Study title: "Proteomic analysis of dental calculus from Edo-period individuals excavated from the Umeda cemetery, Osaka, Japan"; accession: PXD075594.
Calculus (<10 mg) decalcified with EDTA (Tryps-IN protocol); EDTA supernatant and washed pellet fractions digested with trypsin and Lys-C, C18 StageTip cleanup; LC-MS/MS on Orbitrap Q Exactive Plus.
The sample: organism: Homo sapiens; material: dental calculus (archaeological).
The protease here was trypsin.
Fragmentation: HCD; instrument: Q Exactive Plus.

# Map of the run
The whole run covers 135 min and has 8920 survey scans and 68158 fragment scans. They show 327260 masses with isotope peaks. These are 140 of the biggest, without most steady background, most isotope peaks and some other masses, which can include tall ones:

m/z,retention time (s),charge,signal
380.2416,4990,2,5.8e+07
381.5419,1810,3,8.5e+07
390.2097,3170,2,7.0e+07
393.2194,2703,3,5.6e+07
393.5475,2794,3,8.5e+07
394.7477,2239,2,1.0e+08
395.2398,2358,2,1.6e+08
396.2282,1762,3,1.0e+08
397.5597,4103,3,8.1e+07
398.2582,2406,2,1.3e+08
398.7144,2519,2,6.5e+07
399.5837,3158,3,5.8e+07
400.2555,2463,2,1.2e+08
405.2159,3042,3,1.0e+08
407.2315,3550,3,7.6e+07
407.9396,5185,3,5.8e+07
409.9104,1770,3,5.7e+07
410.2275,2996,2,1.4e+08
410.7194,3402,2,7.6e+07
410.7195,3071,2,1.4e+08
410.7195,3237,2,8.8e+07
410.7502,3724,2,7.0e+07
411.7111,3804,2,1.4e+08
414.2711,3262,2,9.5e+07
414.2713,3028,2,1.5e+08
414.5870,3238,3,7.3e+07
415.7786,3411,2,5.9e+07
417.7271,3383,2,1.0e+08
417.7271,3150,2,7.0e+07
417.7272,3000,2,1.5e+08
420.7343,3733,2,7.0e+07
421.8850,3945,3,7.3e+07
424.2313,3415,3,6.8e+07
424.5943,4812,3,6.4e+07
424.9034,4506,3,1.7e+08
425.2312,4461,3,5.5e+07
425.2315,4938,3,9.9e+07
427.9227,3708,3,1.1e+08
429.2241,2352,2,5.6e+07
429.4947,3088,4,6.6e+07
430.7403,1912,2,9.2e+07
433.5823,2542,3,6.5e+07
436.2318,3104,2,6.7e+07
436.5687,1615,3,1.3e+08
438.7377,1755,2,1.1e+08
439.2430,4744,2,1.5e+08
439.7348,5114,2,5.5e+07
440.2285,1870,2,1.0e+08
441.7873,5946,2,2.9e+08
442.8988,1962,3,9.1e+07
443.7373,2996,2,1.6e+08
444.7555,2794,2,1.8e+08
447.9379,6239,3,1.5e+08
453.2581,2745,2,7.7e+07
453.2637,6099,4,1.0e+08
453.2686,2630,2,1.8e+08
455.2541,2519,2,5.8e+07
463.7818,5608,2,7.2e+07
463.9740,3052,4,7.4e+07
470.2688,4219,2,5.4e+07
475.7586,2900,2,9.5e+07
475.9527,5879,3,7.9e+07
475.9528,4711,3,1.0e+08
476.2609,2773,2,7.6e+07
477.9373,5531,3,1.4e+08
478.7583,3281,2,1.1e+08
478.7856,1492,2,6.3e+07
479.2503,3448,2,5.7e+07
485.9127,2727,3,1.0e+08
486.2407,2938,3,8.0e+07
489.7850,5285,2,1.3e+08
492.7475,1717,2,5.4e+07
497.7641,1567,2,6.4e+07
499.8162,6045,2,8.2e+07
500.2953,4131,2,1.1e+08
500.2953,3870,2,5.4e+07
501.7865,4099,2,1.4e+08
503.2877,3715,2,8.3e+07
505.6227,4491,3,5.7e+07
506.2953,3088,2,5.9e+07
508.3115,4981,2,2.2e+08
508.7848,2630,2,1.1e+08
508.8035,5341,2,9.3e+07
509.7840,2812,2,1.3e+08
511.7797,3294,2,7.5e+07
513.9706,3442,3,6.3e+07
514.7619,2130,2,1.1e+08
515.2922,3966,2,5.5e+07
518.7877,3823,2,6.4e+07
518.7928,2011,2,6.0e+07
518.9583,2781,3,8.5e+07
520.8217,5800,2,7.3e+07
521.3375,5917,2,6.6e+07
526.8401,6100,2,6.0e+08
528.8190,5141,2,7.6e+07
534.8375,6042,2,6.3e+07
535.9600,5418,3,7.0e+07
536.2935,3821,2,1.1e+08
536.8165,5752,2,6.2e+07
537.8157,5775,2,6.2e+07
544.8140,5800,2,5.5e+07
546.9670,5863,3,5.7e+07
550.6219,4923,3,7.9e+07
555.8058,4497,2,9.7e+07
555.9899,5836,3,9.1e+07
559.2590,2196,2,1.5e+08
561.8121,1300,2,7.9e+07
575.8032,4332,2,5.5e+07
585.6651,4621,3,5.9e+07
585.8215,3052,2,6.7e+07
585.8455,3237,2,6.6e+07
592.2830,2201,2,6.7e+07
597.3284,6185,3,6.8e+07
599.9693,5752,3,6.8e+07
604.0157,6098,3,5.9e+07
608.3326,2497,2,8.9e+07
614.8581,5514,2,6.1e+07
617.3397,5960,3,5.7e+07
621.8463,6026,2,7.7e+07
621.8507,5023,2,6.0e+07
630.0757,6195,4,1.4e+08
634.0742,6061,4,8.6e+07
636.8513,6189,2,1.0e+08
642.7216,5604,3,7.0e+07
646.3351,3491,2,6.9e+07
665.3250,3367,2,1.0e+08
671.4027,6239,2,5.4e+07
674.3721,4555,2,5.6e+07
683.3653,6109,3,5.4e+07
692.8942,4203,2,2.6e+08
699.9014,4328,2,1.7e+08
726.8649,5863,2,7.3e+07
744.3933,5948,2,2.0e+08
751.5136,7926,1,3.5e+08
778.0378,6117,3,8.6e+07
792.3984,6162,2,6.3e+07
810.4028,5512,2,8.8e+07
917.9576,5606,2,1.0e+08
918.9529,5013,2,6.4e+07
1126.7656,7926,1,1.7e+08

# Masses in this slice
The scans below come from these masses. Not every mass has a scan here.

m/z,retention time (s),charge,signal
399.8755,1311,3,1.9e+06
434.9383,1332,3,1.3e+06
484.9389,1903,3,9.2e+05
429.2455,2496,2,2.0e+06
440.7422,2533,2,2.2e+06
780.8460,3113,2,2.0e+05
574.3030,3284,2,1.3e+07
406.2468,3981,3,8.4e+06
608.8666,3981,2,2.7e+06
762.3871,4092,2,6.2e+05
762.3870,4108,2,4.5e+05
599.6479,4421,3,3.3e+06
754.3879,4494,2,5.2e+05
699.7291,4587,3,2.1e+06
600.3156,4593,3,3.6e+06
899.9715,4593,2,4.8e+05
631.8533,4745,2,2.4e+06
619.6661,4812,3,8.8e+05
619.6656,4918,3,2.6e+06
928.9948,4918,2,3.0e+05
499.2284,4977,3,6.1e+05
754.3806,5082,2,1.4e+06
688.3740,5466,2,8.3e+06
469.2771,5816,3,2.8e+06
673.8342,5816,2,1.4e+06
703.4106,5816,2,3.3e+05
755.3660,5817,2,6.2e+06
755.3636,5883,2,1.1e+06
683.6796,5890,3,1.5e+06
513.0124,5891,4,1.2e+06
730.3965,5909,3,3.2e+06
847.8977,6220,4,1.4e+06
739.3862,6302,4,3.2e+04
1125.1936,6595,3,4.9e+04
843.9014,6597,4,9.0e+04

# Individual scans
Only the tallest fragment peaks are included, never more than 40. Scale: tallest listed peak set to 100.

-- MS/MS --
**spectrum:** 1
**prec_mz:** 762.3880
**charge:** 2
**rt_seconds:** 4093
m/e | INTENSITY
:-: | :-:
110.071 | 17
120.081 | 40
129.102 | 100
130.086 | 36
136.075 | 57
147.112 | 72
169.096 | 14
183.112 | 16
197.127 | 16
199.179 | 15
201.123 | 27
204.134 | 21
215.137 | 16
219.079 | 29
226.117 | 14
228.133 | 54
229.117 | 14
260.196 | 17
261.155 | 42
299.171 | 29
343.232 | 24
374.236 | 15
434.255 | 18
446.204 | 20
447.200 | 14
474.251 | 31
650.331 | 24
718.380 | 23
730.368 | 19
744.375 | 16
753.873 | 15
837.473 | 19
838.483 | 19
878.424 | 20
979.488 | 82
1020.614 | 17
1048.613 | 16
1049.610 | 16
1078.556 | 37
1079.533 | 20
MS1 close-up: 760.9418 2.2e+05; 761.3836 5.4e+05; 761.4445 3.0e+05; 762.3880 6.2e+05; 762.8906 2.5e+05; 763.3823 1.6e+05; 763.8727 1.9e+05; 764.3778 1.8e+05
Fragment ions:
- y1-H2O, 129.102
- y1-NH3, 130.086
- y1, 147.112
- b2, 228.133
- b3, 299.171
- y4, 434.255
- b4, 446.204
- y6, 650.331
- parent-NH3²⁺, 753.873
- y9, 979.488
- y10, 1078.556
First choice: LNAM(ox)VTDITDSTVK - 99%

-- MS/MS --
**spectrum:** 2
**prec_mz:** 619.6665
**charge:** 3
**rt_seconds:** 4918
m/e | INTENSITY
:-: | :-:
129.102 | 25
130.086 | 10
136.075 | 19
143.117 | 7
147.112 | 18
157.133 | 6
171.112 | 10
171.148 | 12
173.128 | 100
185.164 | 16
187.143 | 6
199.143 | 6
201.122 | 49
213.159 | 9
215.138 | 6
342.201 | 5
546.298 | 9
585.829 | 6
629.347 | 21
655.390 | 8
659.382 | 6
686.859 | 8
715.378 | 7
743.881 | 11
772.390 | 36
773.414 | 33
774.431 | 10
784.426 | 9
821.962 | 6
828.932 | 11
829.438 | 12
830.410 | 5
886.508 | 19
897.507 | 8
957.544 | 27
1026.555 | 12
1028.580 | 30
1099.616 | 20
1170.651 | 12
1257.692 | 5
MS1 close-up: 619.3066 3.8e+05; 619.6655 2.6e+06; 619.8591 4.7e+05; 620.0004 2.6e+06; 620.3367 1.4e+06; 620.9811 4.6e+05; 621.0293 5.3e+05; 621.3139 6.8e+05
Fragment ions:
- y1-H2O, 129.102
- y1-NH3, 130.086
- internal IG-CO, 143.117
- y1, 147.112
- internal IG, 171.112
- a2, 173.128
- b2, 201.122
- y5, 546.298
- y12²⁺, 585.829
- y13²⁺, 629.347
- y6, 659.382
- y14²⁺, 686.859
- y15²⁺, 715.378
- y16²⁺, 743.881
- y17²⁺, 772.390
- y7, 773.414
- y18²⁺, 828.932
- y18²⁺ isotope, 829.438
- y8, 886.508
- y9, 957.544
- y10, 1028.580
- y11, 1099.616
- y12, 1170.651
- y13, 1257.692
First choice: SIIGGGDSAAAAINLGRADK - 99%

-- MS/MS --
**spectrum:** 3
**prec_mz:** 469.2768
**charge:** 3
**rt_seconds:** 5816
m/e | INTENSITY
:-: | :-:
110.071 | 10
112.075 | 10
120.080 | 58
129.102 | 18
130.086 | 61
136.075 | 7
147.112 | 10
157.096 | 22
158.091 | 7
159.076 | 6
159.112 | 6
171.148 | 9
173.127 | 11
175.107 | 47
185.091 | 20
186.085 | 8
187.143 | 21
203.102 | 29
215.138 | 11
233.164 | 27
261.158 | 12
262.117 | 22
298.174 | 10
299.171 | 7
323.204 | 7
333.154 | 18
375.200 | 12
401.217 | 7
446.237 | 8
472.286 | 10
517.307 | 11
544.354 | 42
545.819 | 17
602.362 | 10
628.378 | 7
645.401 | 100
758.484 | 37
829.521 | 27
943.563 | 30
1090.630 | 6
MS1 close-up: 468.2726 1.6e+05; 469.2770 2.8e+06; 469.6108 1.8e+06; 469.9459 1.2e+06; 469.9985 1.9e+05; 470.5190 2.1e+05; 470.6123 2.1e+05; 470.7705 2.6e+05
Fragment ions:
- immonium F, 120.080
- y1-H2O, 129.102
- y1-NH3, 130.086
- y1, 147.112
- internal NA-CO, 158.091
- internal TG, 159.076
- a2, 175.107
- b2-H2O, 185.091
- internal NA, 186.085
- internal TL-CO, 187.143
- b2, 203.102
- internal TL, 215.138
- internal LF-CO, 233.164
- internal LF, 261.158
- internal FN, 262.117
- b3-H2O, 298.174
- internal NAL, 299.171
- y6²⁺, 323.204
- internal FNA, 333.154
- internal LFN, 375.200
- internal LFNA, 446.237
- y9²⁺, 472.286
- y5, 544.354
- y10²⁺, 545.819
- y11²⁺, 602.362
- y6-NH3, 628.378
- y6, 645.401
- y7, 758.484
- y8, 829.521
- y9, 943.563
- y10, 1090.630
First choice: TTLFNALTGLRAK - 99%

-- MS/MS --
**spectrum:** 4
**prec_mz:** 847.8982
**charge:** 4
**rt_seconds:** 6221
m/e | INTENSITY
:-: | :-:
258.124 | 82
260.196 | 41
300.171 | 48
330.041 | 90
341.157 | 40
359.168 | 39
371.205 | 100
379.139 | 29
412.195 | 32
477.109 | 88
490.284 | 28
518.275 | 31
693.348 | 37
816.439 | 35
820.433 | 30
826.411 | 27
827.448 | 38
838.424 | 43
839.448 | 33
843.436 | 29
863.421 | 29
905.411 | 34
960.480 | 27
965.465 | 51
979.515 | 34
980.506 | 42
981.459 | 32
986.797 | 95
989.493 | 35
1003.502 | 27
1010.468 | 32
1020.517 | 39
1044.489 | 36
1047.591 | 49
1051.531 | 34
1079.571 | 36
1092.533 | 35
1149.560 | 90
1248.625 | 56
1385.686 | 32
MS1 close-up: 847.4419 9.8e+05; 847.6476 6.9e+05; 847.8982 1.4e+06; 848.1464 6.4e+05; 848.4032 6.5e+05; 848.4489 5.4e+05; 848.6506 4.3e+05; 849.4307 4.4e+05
Fragment ions:
- b2, 258.124
- y2, 260.196
- b3-H2O, 341.157
- b3, 359.168
- b4-H2O, 412.195
- y12²⁺, 693.348
- y15²⁺, 863.421
- y25³⁺, 986.797
- y9-NH3, 1003.502
- y26³⁺, 1010.468
- y9, 1020.517
- y10, 1149.560
- y11, 1248.625
- y12, 1385.686
First choice: AWTAPEEMM(ox)LWRGSPGWHVEQETVSSELK isolated at M+1 - 40%; else AWTAPEEM(ox)MLWRGSPGWHVEQETVSSELK isolated at M+1 - 40%; else another sequence or form - 20%
The doubt is over which residue is modified.

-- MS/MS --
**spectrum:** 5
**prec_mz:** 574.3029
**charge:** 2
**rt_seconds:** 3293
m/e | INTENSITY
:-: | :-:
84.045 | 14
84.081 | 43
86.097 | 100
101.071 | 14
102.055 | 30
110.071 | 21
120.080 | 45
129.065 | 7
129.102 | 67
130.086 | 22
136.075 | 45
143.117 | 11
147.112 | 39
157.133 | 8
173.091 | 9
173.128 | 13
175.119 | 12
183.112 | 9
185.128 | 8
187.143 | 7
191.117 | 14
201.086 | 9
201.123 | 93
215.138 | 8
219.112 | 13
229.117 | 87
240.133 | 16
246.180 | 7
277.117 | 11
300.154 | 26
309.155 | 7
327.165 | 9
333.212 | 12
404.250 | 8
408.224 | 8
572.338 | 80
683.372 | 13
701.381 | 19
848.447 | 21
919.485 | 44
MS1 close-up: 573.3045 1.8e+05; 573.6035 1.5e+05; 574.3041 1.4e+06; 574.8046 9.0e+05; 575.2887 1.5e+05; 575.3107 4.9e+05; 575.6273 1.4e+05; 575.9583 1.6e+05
Fragment ions:
- immonium E-H2O, 84.045
- immonium K-NH3, 84.081
- immonium E, 102.055
- immonium F, 120.080
- y1-H2O, 129.102
- y1-NH3, 130.086
- y1, 147.112
- internal EA-CO, 173.091
- internal AF-CO, 191.117
- internal EA, 201.086
- a2, 201.123
- internal AF, 219.112
- b2, 229.117
- internal PAA, 240.133
- y2, 246.180
- internal FE, 277.117
- b3, 300.154
- internal PAAS, 327.165
- y3, 333.212
- y4, 404.250
- y6, 572.338
- y7-H2O, 683.372
- y7, 701.381
- y8, 848.447
- y9, 919.485
First choice: VEAFEPAASVK - 99%

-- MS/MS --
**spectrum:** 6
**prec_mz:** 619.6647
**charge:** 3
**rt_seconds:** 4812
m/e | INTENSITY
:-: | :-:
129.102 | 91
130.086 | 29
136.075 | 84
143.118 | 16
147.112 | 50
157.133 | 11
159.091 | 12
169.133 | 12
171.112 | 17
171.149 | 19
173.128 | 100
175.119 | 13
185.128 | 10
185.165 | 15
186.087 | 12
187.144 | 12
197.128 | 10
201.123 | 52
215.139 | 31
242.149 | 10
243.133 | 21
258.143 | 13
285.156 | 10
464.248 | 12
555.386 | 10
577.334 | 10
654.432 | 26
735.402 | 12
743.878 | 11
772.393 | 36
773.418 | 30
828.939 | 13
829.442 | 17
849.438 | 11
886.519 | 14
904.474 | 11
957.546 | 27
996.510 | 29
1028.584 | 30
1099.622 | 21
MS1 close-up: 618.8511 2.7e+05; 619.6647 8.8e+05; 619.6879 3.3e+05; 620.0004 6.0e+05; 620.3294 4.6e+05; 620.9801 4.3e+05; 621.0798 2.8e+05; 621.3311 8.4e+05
The same precursor as scan 2, but 2 min earlier. The peaks in common include scan 2's y7, y8, y9, y10, y11, y16²⁺, y17²⁺ and y18²⁺.
Fragment ions:
- y1-H2O, 129.102
- y1-NH3, 130.086
- internal IG-CO, 143.118
- y1, 147.112
- internal AI-CO, 157.133
- internal IG, 171.112
- a2, 173.128
- internal AI, 185.128
- b2, 201.123
- internal NLG, 285.156
- y16²⁺, 743.878
- y17²⁺, 772.393
- y7, 773.418
- y18²⁺, 828.939
- y18²⁺ isotope, 829.442
- y8, 886.519
- y9, 957.546
- y10, 1028.584
- y11, 1099.622
First choice: SIIGGGDSAAAAINLGRADK - 90%

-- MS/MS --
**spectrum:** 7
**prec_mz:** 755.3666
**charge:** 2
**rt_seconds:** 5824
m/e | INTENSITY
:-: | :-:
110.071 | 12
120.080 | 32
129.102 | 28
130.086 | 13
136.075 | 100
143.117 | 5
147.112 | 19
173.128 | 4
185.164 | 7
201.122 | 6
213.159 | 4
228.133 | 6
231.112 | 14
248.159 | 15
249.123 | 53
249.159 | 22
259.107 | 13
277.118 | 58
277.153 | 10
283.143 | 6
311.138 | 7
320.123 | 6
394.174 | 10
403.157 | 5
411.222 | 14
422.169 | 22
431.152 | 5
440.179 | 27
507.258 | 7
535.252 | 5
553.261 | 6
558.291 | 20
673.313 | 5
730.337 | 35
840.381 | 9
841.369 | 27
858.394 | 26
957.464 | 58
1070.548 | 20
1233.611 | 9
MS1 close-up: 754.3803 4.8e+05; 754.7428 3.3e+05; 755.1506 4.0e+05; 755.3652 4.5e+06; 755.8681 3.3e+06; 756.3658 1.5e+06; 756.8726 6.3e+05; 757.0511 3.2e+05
Fragment ions:
- immonium F, 120.080
- y1-H2O, 129.102
- y1-NH3, 130.086
- immonium Y, 136.075
- y1, 147.112
- internal IV-CO, 185.164
- internal IV, 213.159
- internal VQ, 228.133
- y2, 248.159
- a2, 249.123
- internal YI-CO, 249.159
- b2-H2O, 259.107
- b2, 277.118
- internal YI, 277.153
- internal FY-CO, 283.143
- internal FY, 311.138
- internal GDF, 320.123
- y3, 411.222
- b3-H2O, 422.169
- b3, 440.179
- b4-H2O, 535.252
- b4, 553.261
- y4, 558.291
- y5, 673.313
- y6, 730.337
- y7-H2O, 840.381
- y7-NH3, 841.369
- y7, 858.394
- y8, 957.464
- y9, 1070.548
- y10, 1233.611
First choice: EFYIVQGDFYTK - 99%

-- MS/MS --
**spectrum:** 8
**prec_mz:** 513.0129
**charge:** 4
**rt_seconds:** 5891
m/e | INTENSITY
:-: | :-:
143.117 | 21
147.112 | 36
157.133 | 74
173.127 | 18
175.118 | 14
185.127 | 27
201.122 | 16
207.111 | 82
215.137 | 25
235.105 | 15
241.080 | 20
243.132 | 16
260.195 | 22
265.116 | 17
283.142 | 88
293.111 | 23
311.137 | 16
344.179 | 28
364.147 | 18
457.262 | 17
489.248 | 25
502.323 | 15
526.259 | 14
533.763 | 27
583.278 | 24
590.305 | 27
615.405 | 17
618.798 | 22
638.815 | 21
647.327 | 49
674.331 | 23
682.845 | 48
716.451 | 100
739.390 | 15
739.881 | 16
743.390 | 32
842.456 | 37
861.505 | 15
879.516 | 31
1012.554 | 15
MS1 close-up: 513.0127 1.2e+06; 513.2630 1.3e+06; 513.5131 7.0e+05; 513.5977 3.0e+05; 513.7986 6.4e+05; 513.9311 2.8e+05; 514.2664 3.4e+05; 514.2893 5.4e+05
Fragment ions:
- y1, 147.112
- a2, 157.133
- b2, 185.127
- internal FES, 364.147
- y8²⁺, 533.763
- y9²⁺, 590.305
- y10-NH3²⁺, 638.815
- y10²⁺, 647.327
- y11-NH3²⁺, 674.331
- y11²⁺, 682.845
- y12²⁺, 739.390
First choice: AIEEELANLEDRFESRK - 90%

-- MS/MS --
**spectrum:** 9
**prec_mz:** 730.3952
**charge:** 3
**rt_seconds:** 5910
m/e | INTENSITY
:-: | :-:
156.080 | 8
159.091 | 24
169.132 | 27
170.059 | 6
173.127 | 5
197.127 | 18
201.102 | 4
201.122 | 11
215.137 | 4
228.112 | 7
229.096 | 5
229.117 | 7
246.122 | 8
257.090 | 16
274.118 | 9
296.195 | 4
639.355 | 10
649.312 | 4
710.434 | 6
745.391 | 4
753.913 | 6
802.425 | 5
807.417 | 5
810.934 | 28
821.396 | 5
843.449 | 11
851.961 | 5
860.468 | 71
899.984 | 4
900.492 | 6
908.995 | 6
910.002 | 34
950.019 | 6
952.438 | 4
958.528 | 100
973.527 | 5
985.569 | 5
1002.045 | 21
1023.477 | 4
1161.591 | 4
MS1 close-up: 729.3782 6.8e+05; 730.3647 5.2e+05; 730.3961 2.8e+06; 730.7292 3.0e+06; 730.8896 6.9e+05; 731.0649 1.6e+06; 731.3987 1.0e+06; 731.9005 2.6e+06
Fragment ions:
- immonium W, 159.091
- internal PV-CO, 169.132
- internal PV, 197.127
- internal LT, 215.137
- a2, 246.122
- b2, 274.118
- internal PVV, 296.195
- y17³⁺, 639.355
- y13²⁺, 753.913
- y14-NH3²⁺, 802.425
- y14²⁺, 810.934
- y15-NH3²⁺, 851.961
- y15²⁺, 860.468
- y16²⁺, 910.002
- y17-NH3²⁺, 950.019
- y17²⁺, 958.528
- y9, 985.569
- y18²⁺, 1002.045
First choice: WSPVVNTYTRPARLTSELV - 90%

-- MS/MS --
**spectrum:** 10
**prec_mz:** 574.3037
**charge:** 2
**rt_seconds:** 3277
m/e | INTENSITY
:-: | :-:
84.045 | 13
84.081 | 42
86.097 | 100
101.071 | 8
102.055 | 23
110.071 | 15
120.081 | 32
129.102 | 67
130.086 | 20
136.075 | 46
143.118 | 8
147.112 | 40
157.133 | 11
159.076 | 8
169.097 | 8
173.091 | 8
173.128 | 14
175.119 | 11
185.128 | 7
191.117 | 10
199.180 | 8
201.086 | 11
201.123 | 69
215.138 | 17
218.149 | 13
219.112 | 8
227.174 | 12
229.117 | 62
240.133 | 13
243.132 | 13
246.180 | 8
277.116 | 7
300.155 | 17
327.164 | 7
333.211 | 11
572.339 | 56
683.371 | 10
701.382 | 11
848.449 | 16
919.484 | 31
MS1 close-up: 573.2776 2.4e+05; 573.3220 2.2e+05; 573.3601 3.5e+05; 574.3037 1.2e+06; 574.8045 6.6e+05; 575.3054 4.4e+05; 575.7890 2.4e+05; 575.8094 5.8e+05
The same precursor as scan 5 and at about the same time. Recurring here: that scan's b3, y1, y2, y3, y6, y7, y8 and y9.
Fragment ions:
- immonium E-H2O, 84.045
- immonium K-NH3, 84.081
- immonium E, 102.055
- immonium F, 120.081
- y1-H2O, 129.102
- y1-NH3, 130.086
- y1, 147.112
- internal AS, 159.076
- internal PA, 169.097
- internal EA-CO, 173.091
- internal AF-CO, 191.117
- internal EA, 201.086
- a2, 201.123
- internal AF, 219.112
- b2, 229.117
- internal PAA, 240.133
- y2, 246.180
- internal FE, 277.116
- b3, 300.155
- internal PAAS, 327.164
- y3, 333.211
- y6, 572.339
- y7-H2O, 683.371
- y7, 701.382
- y8, 848.449
- y9, 919.484
First choice: VEAFEPAASVK - 99%

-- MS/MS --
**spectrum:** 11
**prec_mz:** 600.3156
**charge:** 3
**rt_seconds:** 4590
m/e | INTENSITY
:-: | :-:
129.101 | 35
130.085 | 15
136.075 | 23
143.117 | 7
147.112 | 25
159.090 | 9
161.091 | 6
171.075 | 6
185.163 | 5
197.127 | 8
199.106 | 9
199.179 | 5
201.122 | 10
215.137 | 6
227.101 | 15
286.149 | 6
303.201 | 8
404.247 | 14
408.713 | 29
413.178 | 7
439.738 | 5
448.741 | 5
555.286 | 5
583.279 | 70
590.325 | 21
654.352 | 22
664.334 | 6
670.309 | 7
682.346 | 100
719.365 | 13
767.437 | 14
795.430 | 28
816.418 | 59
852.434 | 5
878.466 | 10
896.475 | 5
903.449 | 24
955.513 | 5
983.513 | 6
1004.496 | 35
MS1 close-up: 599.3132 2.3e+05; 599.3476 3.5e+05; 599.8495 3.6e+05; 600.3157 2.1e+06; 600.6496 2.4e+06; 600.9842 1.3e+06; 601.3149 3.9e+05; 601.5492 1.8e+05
Fragment ions:
- y1-H2O, 129.101
- y1-NH3, 130.085
- y1, 147.112
- immonium W, 159.090
- internal IT-H2O, 197.127
- internal PE-CO, 199.106
- internal IT, 215.137
- internal PE, 227.101
- b2, 286.149
- y3, 303.201
- y4, 404.247
- y7²⁺, 408.713
- internal PEW, 413.178
- b8-H2O²⁺, 439.738
- b8²⁺, 448.741
- a5, 555.286
- b5, 583.279
- y5, 590.325
- a6, 654.352
- b6-H2O, 664.334
- b6, 682.346
- y6, 719.365
- a7, 767.437
- b7, 795.430
- y7, 816.418
- b8-H2O, 878.466
- b8, 896.475
- y8, 903.449
- a9, 955.513
- b9, 983.513
- y9, 1004.496
First choice: ERPAEVITSPEWTGVK - 99%

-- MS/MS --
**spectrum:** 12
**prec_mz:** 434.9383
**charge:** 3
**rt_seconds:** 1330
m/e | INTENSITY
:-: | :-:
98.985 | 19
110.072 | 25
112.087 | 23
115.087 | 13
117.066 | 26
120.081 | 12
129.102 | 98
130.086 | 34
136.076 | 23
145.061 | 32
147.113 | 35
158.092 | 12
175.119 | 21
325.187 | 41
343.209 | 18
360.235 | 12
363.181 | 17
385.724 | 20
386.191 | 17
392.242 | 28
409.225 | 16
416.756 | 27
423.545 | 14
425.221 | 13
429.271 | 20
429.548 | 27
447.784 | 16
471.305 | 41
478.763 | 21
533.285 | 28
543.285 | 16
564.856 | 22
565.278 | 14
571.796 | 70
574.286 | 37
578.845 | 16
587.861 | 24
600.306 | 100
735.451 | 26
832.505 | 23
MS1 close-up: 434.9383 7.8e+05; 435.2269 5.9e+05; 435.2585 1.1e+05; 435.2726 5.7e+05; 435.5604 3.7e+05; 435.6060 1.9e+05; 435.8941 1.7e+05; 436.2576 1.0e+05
Fragment ions:
- immonium R-NH3, 112.087
- b2-NH3²⁺, 120.081
- y1-H2O, 129.102
- y1-NH3, 130.086
- immonium Y, 136.076
- y1, 147.113
- b3, 343.209
- y7²⁺, 416.756
- b8²⁺, 447.784
- b4, 471.305
- b10²⁺, 578.845
- y6, 735.451
- y7, 832.505
First choice: RVSKPGLRVYK - 99%

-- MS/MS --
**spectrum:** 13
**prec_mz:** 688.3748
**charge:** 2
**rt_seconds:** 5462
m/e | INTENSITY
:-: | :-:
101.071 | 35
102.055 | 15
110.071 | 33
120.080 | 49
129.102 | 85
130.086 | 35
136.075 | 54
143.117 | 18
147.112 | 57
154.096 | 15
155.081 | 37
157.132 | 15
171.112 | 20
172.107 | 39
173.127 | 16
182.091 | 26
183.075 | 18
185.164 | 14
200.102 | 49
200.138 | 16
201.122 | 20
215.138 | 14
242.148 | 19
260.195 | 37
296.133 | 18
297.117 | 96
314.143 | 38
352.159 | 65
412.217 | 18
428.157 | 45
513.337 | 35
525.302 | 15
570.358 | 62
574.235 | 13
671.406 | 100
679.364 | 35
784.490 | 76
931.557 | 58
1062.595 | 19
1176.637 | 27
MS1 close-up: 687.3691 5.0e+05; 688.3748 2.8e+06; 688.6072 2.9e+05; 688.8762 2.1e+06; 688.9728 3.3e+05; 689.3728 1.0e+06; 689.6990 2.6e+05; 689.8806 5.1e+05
Fragment ions:
- a1, 101.071
- immonium F, 120.080
- y1-H2O, 129.102
- y1-NH3, 130.086
- y1, 147.112
- internal GP, 155.081
- a2, 172.107
- b2-H2O, 182.091
- b2-NH3, 183.075
- b2, 200.102
- internal IT, 215.138
- y2, 260.195
- b3-H2O, 296.133
- b3-NH3, 297.117
- b3, 314.143
- b4-NH3, 428.157
- y5, 513.337
- y6, 570.358
- y7, 671.406
- parent-H2O²⁺, 679.364
- y8, 784.490
- y9, 931.557
- y10, 1062.595
- y11, 1176.637
First choice: QANMFITGPGVIK - 99%

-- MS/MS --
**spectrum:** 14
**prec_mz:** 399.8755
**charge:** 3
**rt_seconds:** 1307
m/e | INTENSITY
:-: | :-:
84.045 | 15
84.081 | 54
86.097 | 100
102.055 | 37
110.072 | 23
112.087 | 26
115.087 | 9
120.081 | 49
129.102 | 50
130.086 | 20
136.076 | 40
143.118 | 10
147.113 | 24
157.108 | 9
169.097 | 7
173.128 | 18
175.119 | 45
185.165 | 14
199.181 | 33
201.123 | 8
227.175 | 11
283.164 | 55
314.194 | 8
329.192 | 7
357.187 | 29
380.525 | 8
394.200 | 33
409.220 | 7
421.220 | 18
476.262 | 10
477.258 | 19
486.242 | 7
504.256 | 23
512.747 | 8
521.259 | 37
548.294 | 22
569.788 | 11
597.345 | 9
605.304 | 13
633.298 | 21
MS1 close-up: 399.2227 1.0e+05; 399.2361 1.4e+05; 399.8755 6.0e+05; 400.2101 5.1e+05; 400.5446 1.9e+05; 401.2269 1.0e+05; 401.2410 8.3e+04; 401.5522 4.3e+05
Fragment ions:
- immonium E-H2O, 84.045
- immonium E, 102.055
- immonium R-NH3, 112.087
- immonium F, 120.081
- immonium Y, 136.076
- y1-H2O, 157.108
- y1, 175.119
- y4²⁺, 283.164
- y2-NH3, 314.194
- a3, 329.192
- b3, 357.187
- parent-NH3³⁺, 394.200
- y6²⁺, 421.220
- a4, 476.262
- y3-NH3, 477.258
- b4-H2O, 486.242
- b4, 504.256
- y8-NH3²⁺, 512.747
- y8²⁺, 521.259
- y4-NH3, 548.294
- a5, 605.304
- b5, 633.298
First choice: RAEFEAYRR - 99%

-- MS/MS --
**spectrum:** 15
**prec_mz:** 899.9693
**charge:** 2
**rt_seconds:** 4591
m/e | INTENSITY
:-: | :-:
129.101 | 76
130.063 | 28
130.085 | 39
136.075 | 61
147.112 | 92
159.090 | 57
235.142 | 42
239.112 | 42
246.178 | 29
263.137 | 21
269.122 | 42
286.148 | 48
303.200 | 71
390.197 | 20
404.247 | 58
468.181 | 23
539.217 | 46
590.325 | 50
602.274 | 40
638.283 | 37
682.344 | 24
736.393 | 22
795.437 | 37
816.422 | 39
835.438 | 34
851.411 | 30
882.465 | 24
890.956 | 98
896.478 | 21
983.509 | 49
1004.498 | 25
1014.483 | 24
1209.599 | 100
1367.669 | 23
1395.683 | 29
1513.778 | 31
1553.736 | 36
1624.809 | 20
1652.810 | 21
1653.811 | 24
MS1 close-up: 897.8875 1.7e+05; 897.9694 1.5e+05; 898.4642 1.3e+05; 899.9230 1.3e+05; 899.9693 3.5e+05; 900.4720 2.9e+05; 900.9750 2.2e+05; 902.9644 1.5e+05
The same neutral mass as scan 11, at another charge and at about the same time. The peaks in common include scan 11's b8, b9, y1, y3, y4, y5, y7 and y9.
Fragment ions:
- y1-H2O, 129.101
- y1-NH3, 130.085
- y1, 147.112
- immonium W, 159.090
- y2, 246.178
- b2-NH3, 269.122
- b2, 286.148
- y3, 303.200
- y4, 404.247
- y5, 590.325
- b6, 682.344
- b7, 795.437
- y7, 816.422
- y15²⁺, 835.438
- parent-H2O²⁺, 890.956
- b8, 896.478
- b9, 983.509
- y9, 1004.498
- b11, 1209.599
- b12, 1395.683
- y14, 1513.778
- b14, 1553.736
- b15, 1652.810
- b15 isotope, 1653.811
First choice: ERPAEVITSPEWTGVK - 99%

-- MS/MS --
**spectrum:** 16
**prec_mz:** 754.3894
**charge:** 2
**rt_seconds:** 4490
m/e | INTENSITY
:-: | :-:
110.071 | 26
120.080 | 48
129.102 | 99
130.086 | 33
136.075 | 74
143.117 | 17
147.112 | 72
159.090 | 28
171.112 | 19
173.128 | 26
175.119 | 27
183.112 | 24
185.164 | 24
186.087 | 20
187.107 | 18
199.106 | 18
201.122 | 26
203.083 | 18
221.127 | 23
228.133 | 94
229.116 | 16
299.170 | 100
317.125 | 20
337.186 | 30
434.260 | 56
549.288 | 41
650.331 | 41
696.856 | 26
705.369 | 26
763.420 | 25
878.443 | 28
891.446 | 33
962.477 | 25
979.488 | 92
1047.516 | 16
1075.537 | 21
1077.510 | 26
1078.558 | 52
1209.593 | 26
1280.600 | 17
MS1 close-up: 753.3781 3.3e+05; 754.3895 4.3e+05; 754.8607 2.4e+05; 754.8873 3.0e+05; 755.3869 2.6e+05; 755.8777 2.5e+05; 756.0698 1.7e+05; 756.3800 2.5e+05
Against scan 1, this peptide measures about 16.00 Da lighter. The peaks in common include that scan's b2, b3, y1, y4, y6, y9 and y10.
Fragment ions:
- y1-H2O, 129.102
- y1-NH3, 130.086
- y1, 147.112
- internal VT-CO, 173.128
- internal VT-H2O, 183.112
- internal NA, 186.087
- internal VT, 201.122
- internal AM, 203.083
- b2, 228.133
- internal DI, 229.116
- b3, 299.170
- internal NAM, 317.125
- y4, 434.260
- y5, 549.288
- y6, 650.331
- y7, 763.420
- y8, 878.443
- y9, 979.488
- y10, 1078.558
- y11, 1209.593
First choice: LNAMVTDITDSTVK - 99%

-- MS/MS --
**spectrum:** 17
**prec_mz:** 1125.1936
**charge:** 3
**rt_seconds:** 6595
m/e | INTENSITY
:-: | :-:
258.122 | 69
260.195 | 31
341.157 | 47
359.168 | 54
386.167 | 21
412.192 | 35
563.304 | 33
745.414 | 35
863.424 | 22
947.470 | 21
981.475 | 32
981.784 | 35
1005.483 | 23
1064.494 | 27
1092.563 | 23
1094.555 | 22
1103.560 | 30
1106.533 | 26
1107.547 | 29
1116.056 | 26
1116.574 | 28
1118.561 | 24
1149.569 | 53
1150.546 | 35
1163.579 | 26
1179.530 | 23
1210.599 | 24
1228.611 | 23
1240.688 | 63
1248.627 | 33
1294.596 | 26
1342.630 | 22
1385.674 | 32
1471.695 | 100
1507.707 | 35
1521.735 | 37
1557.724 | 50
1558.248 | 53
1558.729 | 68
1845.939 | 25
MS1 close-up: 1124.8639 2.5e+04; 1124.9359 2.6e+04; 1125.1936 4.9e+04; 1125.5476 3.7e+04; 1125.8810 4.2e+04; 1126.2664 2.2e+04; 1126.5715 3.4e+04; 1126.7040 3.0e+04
Fragment ions:
- b2, 258.122
- y2, 260.195
- b3-H2O, 341.157
- b3, 359.168
- b4-H2O, 412.192
- y5, 563.304
- y7-H2O, 745.414
- y15²⁺, 863.424
- y19²⁺, 1106.533
- y10, 1149.569
- y21²⁺, 1228.611
- y11, 1248.627
- y12, 1385.674
- y25²⁺, 1471.695
- y27²⁺, 1557.724
First choice: AWTAPEEMMLWRGSPGWHVEQETVSSELK isolated at M+2 - 90%

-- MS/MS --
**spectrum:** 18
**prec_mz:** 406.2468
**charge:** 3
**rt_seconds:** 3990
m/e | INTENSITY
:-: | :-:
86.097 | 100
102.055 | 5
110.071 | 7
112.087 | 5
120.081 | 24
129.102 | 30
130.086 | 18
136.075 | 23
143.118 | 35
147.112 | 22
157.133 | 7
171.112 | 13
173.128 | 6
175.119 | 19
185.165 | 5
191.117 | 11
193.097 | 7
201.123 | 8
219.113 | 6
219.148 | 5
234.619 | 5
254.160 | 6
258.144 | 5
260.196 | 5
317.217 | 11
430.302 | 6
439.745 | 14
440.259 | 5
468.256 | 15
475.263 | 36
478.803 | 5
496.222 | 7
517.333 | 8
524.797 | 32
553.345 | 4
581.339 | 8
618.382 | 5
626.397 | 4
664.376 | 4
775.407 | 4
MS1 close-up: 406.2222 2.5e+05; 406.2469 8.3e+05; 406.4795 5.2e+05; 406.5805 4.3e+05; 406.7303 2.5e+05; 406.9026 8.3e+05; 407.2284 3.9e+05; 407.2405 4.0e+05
Fragment ions:
- immonium L/I, 86.097
- a1, 102.055
- immonium R-NH3, 112.087
- y1-H2O, 129.102
- y1-NH3, 130.086
- y1, 147.112
- a2, 201.123
- internal SLG, 258.144
- y2, 260.196
- y3, 317.217
- y4, 430.302
- b4-H2O, 468.256
- y5, 517.333
- b5-H2O, 581.339
- y6, 618.382
First choice: EVRTLTSLGLK - 99%

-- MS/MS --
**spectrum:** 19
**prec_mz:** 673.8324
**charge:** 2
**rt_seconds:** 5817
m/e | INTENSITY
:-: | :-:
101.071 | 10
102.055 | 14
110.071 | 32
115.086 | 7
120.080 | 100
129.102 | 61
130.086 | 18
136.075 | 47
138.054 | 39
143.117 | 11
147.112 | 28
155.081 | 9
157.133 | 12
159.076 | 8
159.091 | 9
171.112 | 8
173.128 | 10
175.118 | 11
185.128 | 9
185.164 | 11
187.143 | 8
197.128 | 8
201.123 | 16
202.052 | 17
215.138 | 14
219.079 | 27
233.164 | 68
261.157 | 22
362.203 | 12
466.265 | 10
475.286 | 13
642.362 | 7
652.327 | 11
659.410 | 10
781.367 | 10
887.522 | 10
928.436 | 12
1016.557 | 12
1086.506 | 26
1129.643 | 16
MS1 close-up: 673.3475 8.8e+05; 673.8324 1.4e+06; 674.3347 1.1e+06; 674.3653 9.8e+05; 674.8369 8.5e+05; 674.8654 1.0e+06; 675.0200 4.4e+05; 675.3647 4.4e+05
Fragment ions:
- immonium E, 102.055
- immonium F, 120.080
- y1-H2O, 129.102
- y1-NH3, 130.086
- y1, 147.112
- a2, 233.164
- b2, 261.157
- y4, 466.265
- y6, 652.327
- y7, 781.367
- y8, 928.436
- y10, 1086.506
First choice: FISAFEADFATK - 99%
Probable second peptide in the scan: AM(ox)LEDIAILTGGK, charge 2, m/z 674.36; its peaks: b2 219.079, y4 362.203, y5 475.286, y7 659.410, y10 1016.557, y11 1129.643

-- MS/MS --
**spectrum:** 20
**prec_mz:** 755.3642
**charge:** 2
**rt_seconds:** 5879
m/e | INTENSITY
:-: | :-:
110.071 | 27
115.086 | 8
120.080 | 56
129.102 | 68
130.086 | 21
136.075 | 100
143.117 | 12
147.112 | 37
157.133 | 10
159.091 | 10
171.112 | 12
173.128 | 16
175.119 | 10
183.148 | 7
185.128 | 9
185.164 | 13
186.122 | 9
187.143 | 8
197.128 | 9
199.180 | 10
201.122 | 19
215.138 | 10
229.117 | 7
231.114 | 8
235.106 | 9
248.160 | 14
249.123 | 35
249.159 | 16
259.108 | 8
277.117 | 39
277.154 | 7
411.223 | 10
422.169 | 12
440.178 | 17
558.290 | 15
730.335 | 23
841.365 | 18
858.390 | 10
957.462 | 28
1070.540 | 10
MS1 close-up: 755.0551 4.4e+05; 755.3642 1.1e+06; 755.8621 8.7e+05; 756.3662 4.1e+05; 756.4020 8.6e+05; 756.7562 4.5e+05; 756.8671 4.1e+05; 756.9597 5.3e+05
Same precursor as scan 7. Recurring here: scan 7's y1, y2, y3, y4, y6, y7, y8 and y9.
Fragment ions:
- immonium F, 120.080
- y1-H2O, 129.102
- y1-NH3, 130.086
- immonium Y, 136.075
- y1, 147.112
- y2, 248.160
- a2, 249.123
- internal YI-CO, 249.159
- b2-H2O, 259.108
- b2, 277.117
- internal YI, 277.154
- y3, 411.223
- b3-H2O, 422.169
- b3, 440.178
- y4, 558.290
- y6, 730.335
- y7-NH3, 841.365
- y7, 858.390
- y8, 957.462
- y9, 1070.540
First choice: EFYIVQGDFYTK - 99%

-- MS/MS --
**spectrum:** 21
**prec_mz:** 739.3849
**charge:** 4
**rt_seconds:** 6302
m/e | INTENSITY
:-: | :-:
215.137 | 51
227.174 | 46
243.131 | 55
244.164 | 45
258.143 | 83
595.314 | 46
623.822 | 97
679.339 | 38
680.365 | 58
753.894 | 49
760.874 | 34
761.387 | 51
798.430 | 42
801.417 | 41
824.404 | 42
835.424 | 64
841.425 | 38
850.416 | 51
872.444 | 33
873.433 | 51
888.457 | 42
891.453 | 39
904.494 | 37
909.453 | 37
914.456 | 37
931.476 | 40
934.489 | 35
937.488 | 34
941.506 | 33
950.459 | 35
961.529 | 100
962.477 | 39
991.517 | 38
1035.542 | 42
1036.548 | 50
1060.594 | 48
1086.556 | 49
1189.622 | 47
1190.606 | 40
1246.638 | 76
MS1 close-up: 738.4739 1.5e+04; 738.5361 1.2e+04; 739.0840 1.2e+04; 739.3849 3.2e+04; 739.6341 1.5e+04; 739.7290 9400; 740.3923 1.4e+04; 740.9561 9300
Fragment ions:
- b3, 258.143
- y11²⁺, 595.314
- y12²⁺, 623.822
- y13²⁺, 680.365
- y14²⁺, 753.894
- y6-NH3, 761.387
- y7, 835.424
- b18²⁺, 931.476
- y8, 934.489
- y9, 991.517
- y11, 1189.622
- y12, 1246.638
First choice: SGLADPNKPYGSFLFLGPTGVGKTELC(cam)K isolated at M+1 - 90%

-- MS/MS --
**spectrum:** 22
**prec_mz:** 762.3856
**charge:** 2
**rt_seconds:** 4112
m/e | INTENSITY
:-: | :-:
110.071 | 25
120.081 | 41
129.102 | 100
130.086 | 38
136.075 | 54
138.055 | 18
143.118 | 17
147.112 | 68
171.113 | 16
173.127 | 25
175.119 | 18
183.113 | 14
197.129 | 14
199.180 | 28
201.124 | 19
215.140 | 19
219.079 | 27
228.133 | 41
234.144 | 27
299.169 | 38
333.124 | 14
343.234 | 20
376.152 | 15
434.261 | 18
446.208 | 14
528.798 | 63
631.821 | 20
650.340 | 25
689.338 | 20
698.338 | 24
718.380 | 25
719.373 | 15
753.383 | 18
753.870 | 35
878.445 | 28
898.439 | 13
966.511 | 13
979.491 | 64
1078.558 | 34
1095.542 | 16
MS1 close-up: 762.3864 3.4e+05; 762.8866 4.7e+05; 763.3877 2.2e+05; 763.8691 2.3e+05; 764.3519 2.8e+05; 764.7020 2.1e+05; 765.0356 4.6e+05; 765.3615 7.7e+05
Same precursor as scan 1 and at about the same time. The peaks in common include scan 1's b2, b3, b4, y1, y4, y6, y9 and y10.
Fragment ions:
- y1-H2O, 129.102
- y1-NH3, 130.086
- y1, 147.112
- b2, 228.133
- b3, 299.169
- internal NAM(ox), 333.124
- y4, 434.261
- b4, 446.208
- y6, 650.340
- parent-H2O²⁺, 753.383
- parent-NH3²⁺, 753.870
- y8, 878.445
- y9, 979.491
- y10, 1078.558
First choice: LNAM(ox)VTDITDSTVK - 99%

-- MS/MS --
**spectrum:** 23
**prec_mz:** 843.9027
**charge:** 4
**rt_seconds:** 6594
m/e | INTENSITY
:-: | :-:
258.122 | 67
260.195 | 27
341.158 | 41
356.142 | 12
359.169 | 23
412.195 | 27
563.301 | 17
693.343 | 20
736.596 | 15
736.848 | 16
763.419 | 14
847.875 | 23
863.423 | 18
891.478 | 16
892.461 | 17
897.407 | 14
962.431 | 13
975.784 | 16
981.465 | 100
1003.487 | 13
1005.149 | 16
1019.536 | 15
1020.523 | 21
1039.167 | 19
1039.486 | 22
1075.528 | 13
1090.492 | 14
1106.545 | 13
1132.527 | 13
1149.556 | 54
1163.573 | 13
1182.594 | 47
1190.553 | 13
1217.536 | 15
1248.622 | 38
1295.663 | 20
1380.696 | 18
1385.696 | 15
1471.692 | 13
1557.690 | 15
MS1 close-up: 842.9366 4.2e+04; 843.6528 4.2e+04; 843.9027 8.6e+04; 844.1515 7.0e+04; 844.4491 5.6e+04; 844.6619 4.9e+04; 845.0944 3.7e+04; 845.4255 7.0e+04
Fragment ions:
- b2, 258.122
- y2, 260.195
- b3-H2O, 341.158
- internal PEE, 356.142
- b3, 359.169
- b4-H2O, 412.195
- y5, 563.301
- y12²⁺, 693.343
- y7, 763.419
- y15²⁺, 863.423
- y8, 892.461
- y25³⁺, 981.465
- y9-NH3, 1003.487
- y26³⁺, 1005.149
- y9, 1020.523
- y19²⁺, 1106.545
- y10-NH3, 1132.527
- y10, 1149.556
- y11, 1248.622
- y12, 1385.696
- y25²⁺, 1471.692
First choice: AWTAPEEMMLWRGSPGWHVEQETVSSELK isolated at M+1 - 90%

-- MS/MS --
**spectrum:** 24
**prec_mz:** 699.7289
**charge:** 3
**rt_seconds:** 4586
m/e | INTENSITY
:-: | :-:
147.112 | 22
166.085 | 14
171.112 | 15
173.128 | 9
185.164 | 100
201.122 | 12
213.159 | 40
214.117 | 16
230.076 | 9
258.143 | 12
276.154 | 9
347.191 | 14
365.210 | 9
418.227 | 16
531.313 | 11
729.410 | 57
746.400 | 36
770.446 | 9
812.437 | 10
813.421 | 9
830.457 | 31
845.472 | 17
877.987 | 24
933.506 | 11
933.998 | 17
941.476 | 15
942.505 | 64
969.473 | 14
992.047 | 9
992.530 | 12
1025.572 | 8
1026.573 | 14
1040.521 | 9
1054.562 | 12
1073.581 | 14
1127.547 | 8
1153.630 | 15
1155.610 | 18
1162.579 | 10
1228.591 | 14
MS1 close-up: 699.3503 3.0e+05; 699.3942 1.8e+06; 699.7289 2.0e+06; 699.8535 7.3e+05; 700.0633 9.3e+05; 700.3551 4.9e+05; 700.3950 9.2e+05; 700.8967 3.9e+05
Fragment ions:
- y1, 147.112
- a2, 185.164
- b2, 213.159
- y2-H2O, 258.143
- y2, 276.154
- y3, 347.191
- y7²⁺, 365.210
- y4, 418.227
- y5, 531.313
- y7, 729.410
- y14²⁺, 770.446
- y8, 830.457
- y16²⁺, 877.987
- y17-H2O²⁺, 933.506
- y17-NH3²⁺, 933.998
- y17²⁺, 942.505
- y18²⁺, 992.047
- b9, 1025.572
- b9 isotope, 1026.573
- b10, 1153.630
First choice: LVESQLRQAQITPTLAAEK isolated at M+1 - 99%

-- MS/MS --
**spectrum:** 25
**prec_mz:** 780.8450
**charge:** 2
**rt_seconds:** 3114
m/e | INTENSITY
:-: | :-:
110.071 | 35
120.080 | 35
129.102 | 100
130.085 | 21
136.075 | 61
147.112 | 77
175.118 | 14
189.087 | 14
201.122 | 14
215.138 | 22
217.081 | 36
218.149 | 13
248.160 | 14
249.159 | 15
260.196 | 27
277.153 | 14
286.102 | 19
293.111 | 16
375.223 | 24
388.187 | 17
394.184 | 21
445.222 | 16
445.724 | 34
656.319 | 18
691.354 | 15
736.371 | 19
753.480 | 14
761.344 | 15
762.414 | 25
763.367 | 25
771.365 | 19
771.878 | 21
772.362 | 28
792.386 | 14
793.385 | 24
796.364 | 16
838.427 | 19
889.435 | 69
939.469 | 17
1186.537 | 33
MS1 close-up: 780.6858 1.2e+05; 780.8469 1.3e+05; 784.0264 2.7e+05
Fragment ions:
- immonium F, 120.080
- y1-H2O, 129.102
- y1-NH3, 130.085
- y1, 147.112
- a2, 189.087
- b2, 217.081
- y2, 248.160
- b3-H2O, 286.102
- y6, 691.354
- y7, 838.427
- y8, 939.469
- y10, 1186.537
First choice: TDSASC(cam)TFDSQLTK - 99%

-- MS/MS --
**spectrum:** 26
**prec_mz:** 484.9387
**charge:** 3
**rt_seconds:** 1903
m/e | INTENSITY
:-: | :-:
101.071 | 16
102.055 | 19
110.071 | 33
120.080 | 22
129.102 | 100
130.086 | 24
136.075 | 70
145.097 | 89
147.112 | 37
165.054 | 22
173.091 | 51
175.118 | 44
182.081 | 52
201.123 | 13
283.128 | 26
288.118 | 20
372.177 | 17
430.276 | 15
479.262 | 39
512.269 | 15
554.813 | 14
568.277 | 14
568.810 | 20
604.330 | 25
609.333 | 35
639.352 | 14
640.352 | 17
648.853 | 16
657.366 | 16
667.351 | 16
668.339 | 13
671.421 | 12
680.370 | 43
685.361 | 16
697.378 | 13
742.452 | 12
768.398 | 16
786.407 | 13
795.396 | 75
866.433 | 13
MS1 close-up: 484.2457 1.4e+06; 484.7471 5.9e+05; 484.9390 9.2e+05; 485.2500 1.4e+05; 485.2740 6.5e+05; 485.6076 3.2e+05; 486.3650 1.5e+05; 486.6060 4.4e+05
Fragment ions:
- immonium E, 102.055
- y1, 175.118
- y4, 430.276
- parent-NH3³⁺, 479.262
- b10²⁺, 512.269
- b11²⁺, 568.810
- b12²⁺, 604.330
- y13²⁺, 648.853
- y7, 671.421
First choice: REGRPGEGAILAAR - 90%

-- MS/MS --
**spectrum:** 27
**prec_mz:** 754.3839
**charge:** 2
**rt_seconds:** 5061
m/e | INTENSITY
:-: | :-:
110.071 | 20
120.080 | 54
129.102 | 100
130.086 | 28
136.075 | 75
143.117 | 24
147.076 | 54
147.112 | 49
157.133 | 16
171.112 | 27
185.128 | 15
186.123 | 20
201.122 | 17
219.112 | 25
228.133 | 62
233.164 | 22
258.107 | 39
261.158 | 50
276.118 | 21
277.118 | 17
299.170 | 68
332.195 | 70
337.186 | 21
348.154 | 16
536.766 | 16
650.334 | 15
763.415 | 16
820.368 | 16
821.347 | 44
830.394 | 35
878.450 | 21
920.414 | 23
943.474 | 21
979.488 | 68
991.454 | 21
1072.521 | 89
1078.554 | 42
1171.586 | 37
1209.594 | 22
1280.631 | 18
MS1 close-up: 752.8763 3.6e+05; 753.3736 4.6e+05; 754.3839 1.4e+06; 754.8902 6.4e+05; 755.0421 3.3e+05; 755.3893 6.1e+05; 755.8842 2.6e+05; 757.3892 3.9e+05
The same precursor as scan 16, but 10 min later. Shared peaks include scan 16's b3, y1, y6, y7, y8, y9, y10 and y11.
Fragment ions:
- y1-H2O, 129.102
- y1-NH3, 130.086
- y1, 147.112
- b2, 228.133
- b3, 299.170
- y6, 650.334
- y7, 763.415
- y8, 878.450
- y9, 979.488
- y10, 1078.554
- y11, 1209.594
- y12, 1280.631
First choice: LNAMVTDITDSTVK - 99%

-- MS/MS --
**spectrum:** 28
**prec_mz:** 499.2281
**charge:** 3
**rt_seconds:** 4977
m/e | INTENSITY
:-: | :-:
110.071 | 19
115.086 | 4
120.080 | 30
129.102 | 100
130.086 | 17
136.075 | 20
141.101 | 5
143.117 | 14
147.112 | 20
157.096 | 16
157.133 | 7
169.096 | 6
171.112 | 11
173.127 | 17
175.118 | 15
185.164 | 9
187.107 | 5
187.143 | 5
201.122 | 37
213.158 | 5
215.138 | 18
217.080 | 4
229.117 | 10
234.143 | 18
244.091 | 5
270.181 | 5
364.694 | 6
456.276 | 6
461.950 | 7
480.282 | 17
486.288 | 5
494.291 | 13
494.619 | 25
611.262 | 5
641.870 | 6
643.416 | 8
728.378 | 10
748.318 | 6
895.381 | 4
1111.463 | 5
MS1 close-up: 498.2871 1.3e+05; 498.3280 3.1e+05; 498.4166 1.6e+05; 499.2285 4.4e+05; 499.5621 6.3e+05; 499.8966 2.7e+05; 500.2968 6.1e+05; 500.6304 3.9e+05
Fragment ions:
- immonium H, 110.071
- immonium F, 120.080
- a2, 129.102
- y1-NH3, 130.086
- y1, 147.112
- b2, 157.096
- internal LS-CO, 173.127
- internal LS, 201.122
- internal SE, 217.080
- internal DL, 229.117
- y2, 234.143
- y5, 611.262
- y6, 748.318
- y7, 895.381
- y9, 1111.463
First choice: GVDLSEFHDFDSK - 99%

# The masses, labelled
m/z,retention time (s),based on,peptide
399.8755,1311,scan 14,RAEFEAYRR
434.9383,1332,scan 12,RVSKPGLRVYK
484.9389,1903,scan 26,REGRPGEGAILAAR
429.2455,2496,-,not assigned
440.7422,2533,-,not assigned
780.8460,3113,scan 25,TDSASC(cam)TFDSQLTK
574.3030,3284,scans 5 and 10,VEAFEPAASVK
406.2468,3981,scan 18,EVRTLTSLGLK
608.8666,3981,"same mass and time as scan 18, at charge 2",EVRTLTSLGLK
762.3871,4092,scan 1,LNAM(ox)VTDITDSTVK
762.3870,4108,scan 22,LNAM(ox)VTDITDSTVK
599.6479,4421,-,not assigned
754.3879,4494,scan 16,LNAMVTDITDSTVK
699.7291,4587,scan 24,LVESQLRQAQITPTLAAEK isolated at M+1
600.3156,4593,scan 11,ERPAEVITSPEWTGVK
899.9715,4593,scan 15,ERPAEVITSPEWTGVK
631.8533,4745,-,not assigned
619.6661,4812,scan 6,SIIGGGDSAAAAINLGRADK
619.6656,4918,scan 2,SIIGGGDSAAAAINLGRADK
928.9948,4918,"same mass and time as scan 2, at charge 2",SIIGGGDSAAAAINLGRADK
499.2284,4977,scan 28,GVDLSEFHDFDSK
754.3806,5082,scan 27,LNAMVTDITDSTVK
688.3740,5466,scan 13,QANMFITGPGVIK
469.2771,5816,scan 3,TTLFNALTGLRAK
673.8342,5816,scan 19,FISAFEADFATK
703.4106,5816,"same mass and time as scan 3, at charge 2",TTLFNALTGLRAK
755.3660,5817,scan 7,EFYIVQGDFYTK
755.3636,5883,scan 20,EFYIVQGDFYTK
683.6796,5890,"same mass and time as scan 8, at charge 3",AIEEELANLEDRFESRK
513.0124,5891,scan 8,AIEEELANLEDRFESRK
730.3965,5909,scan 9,WSPVVNTYTRPARLTSELV
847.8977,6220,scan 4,AWTAPEEMM(ox)LWRGSPGWHVEQETVSSELK isolated at M+1 (only a guess)
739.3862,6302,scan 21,SGLADPNKPYGSFLFLGPTGVGKTELC(cam)K isolated at M+1
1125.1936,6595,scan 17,AWTAPEEMMLWRGSPGWHVEQETVSSELK isolated at M+2
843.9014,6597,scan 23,AWTAPEEMMLWRGSPGWHVEQETVSSELK isolated at M+1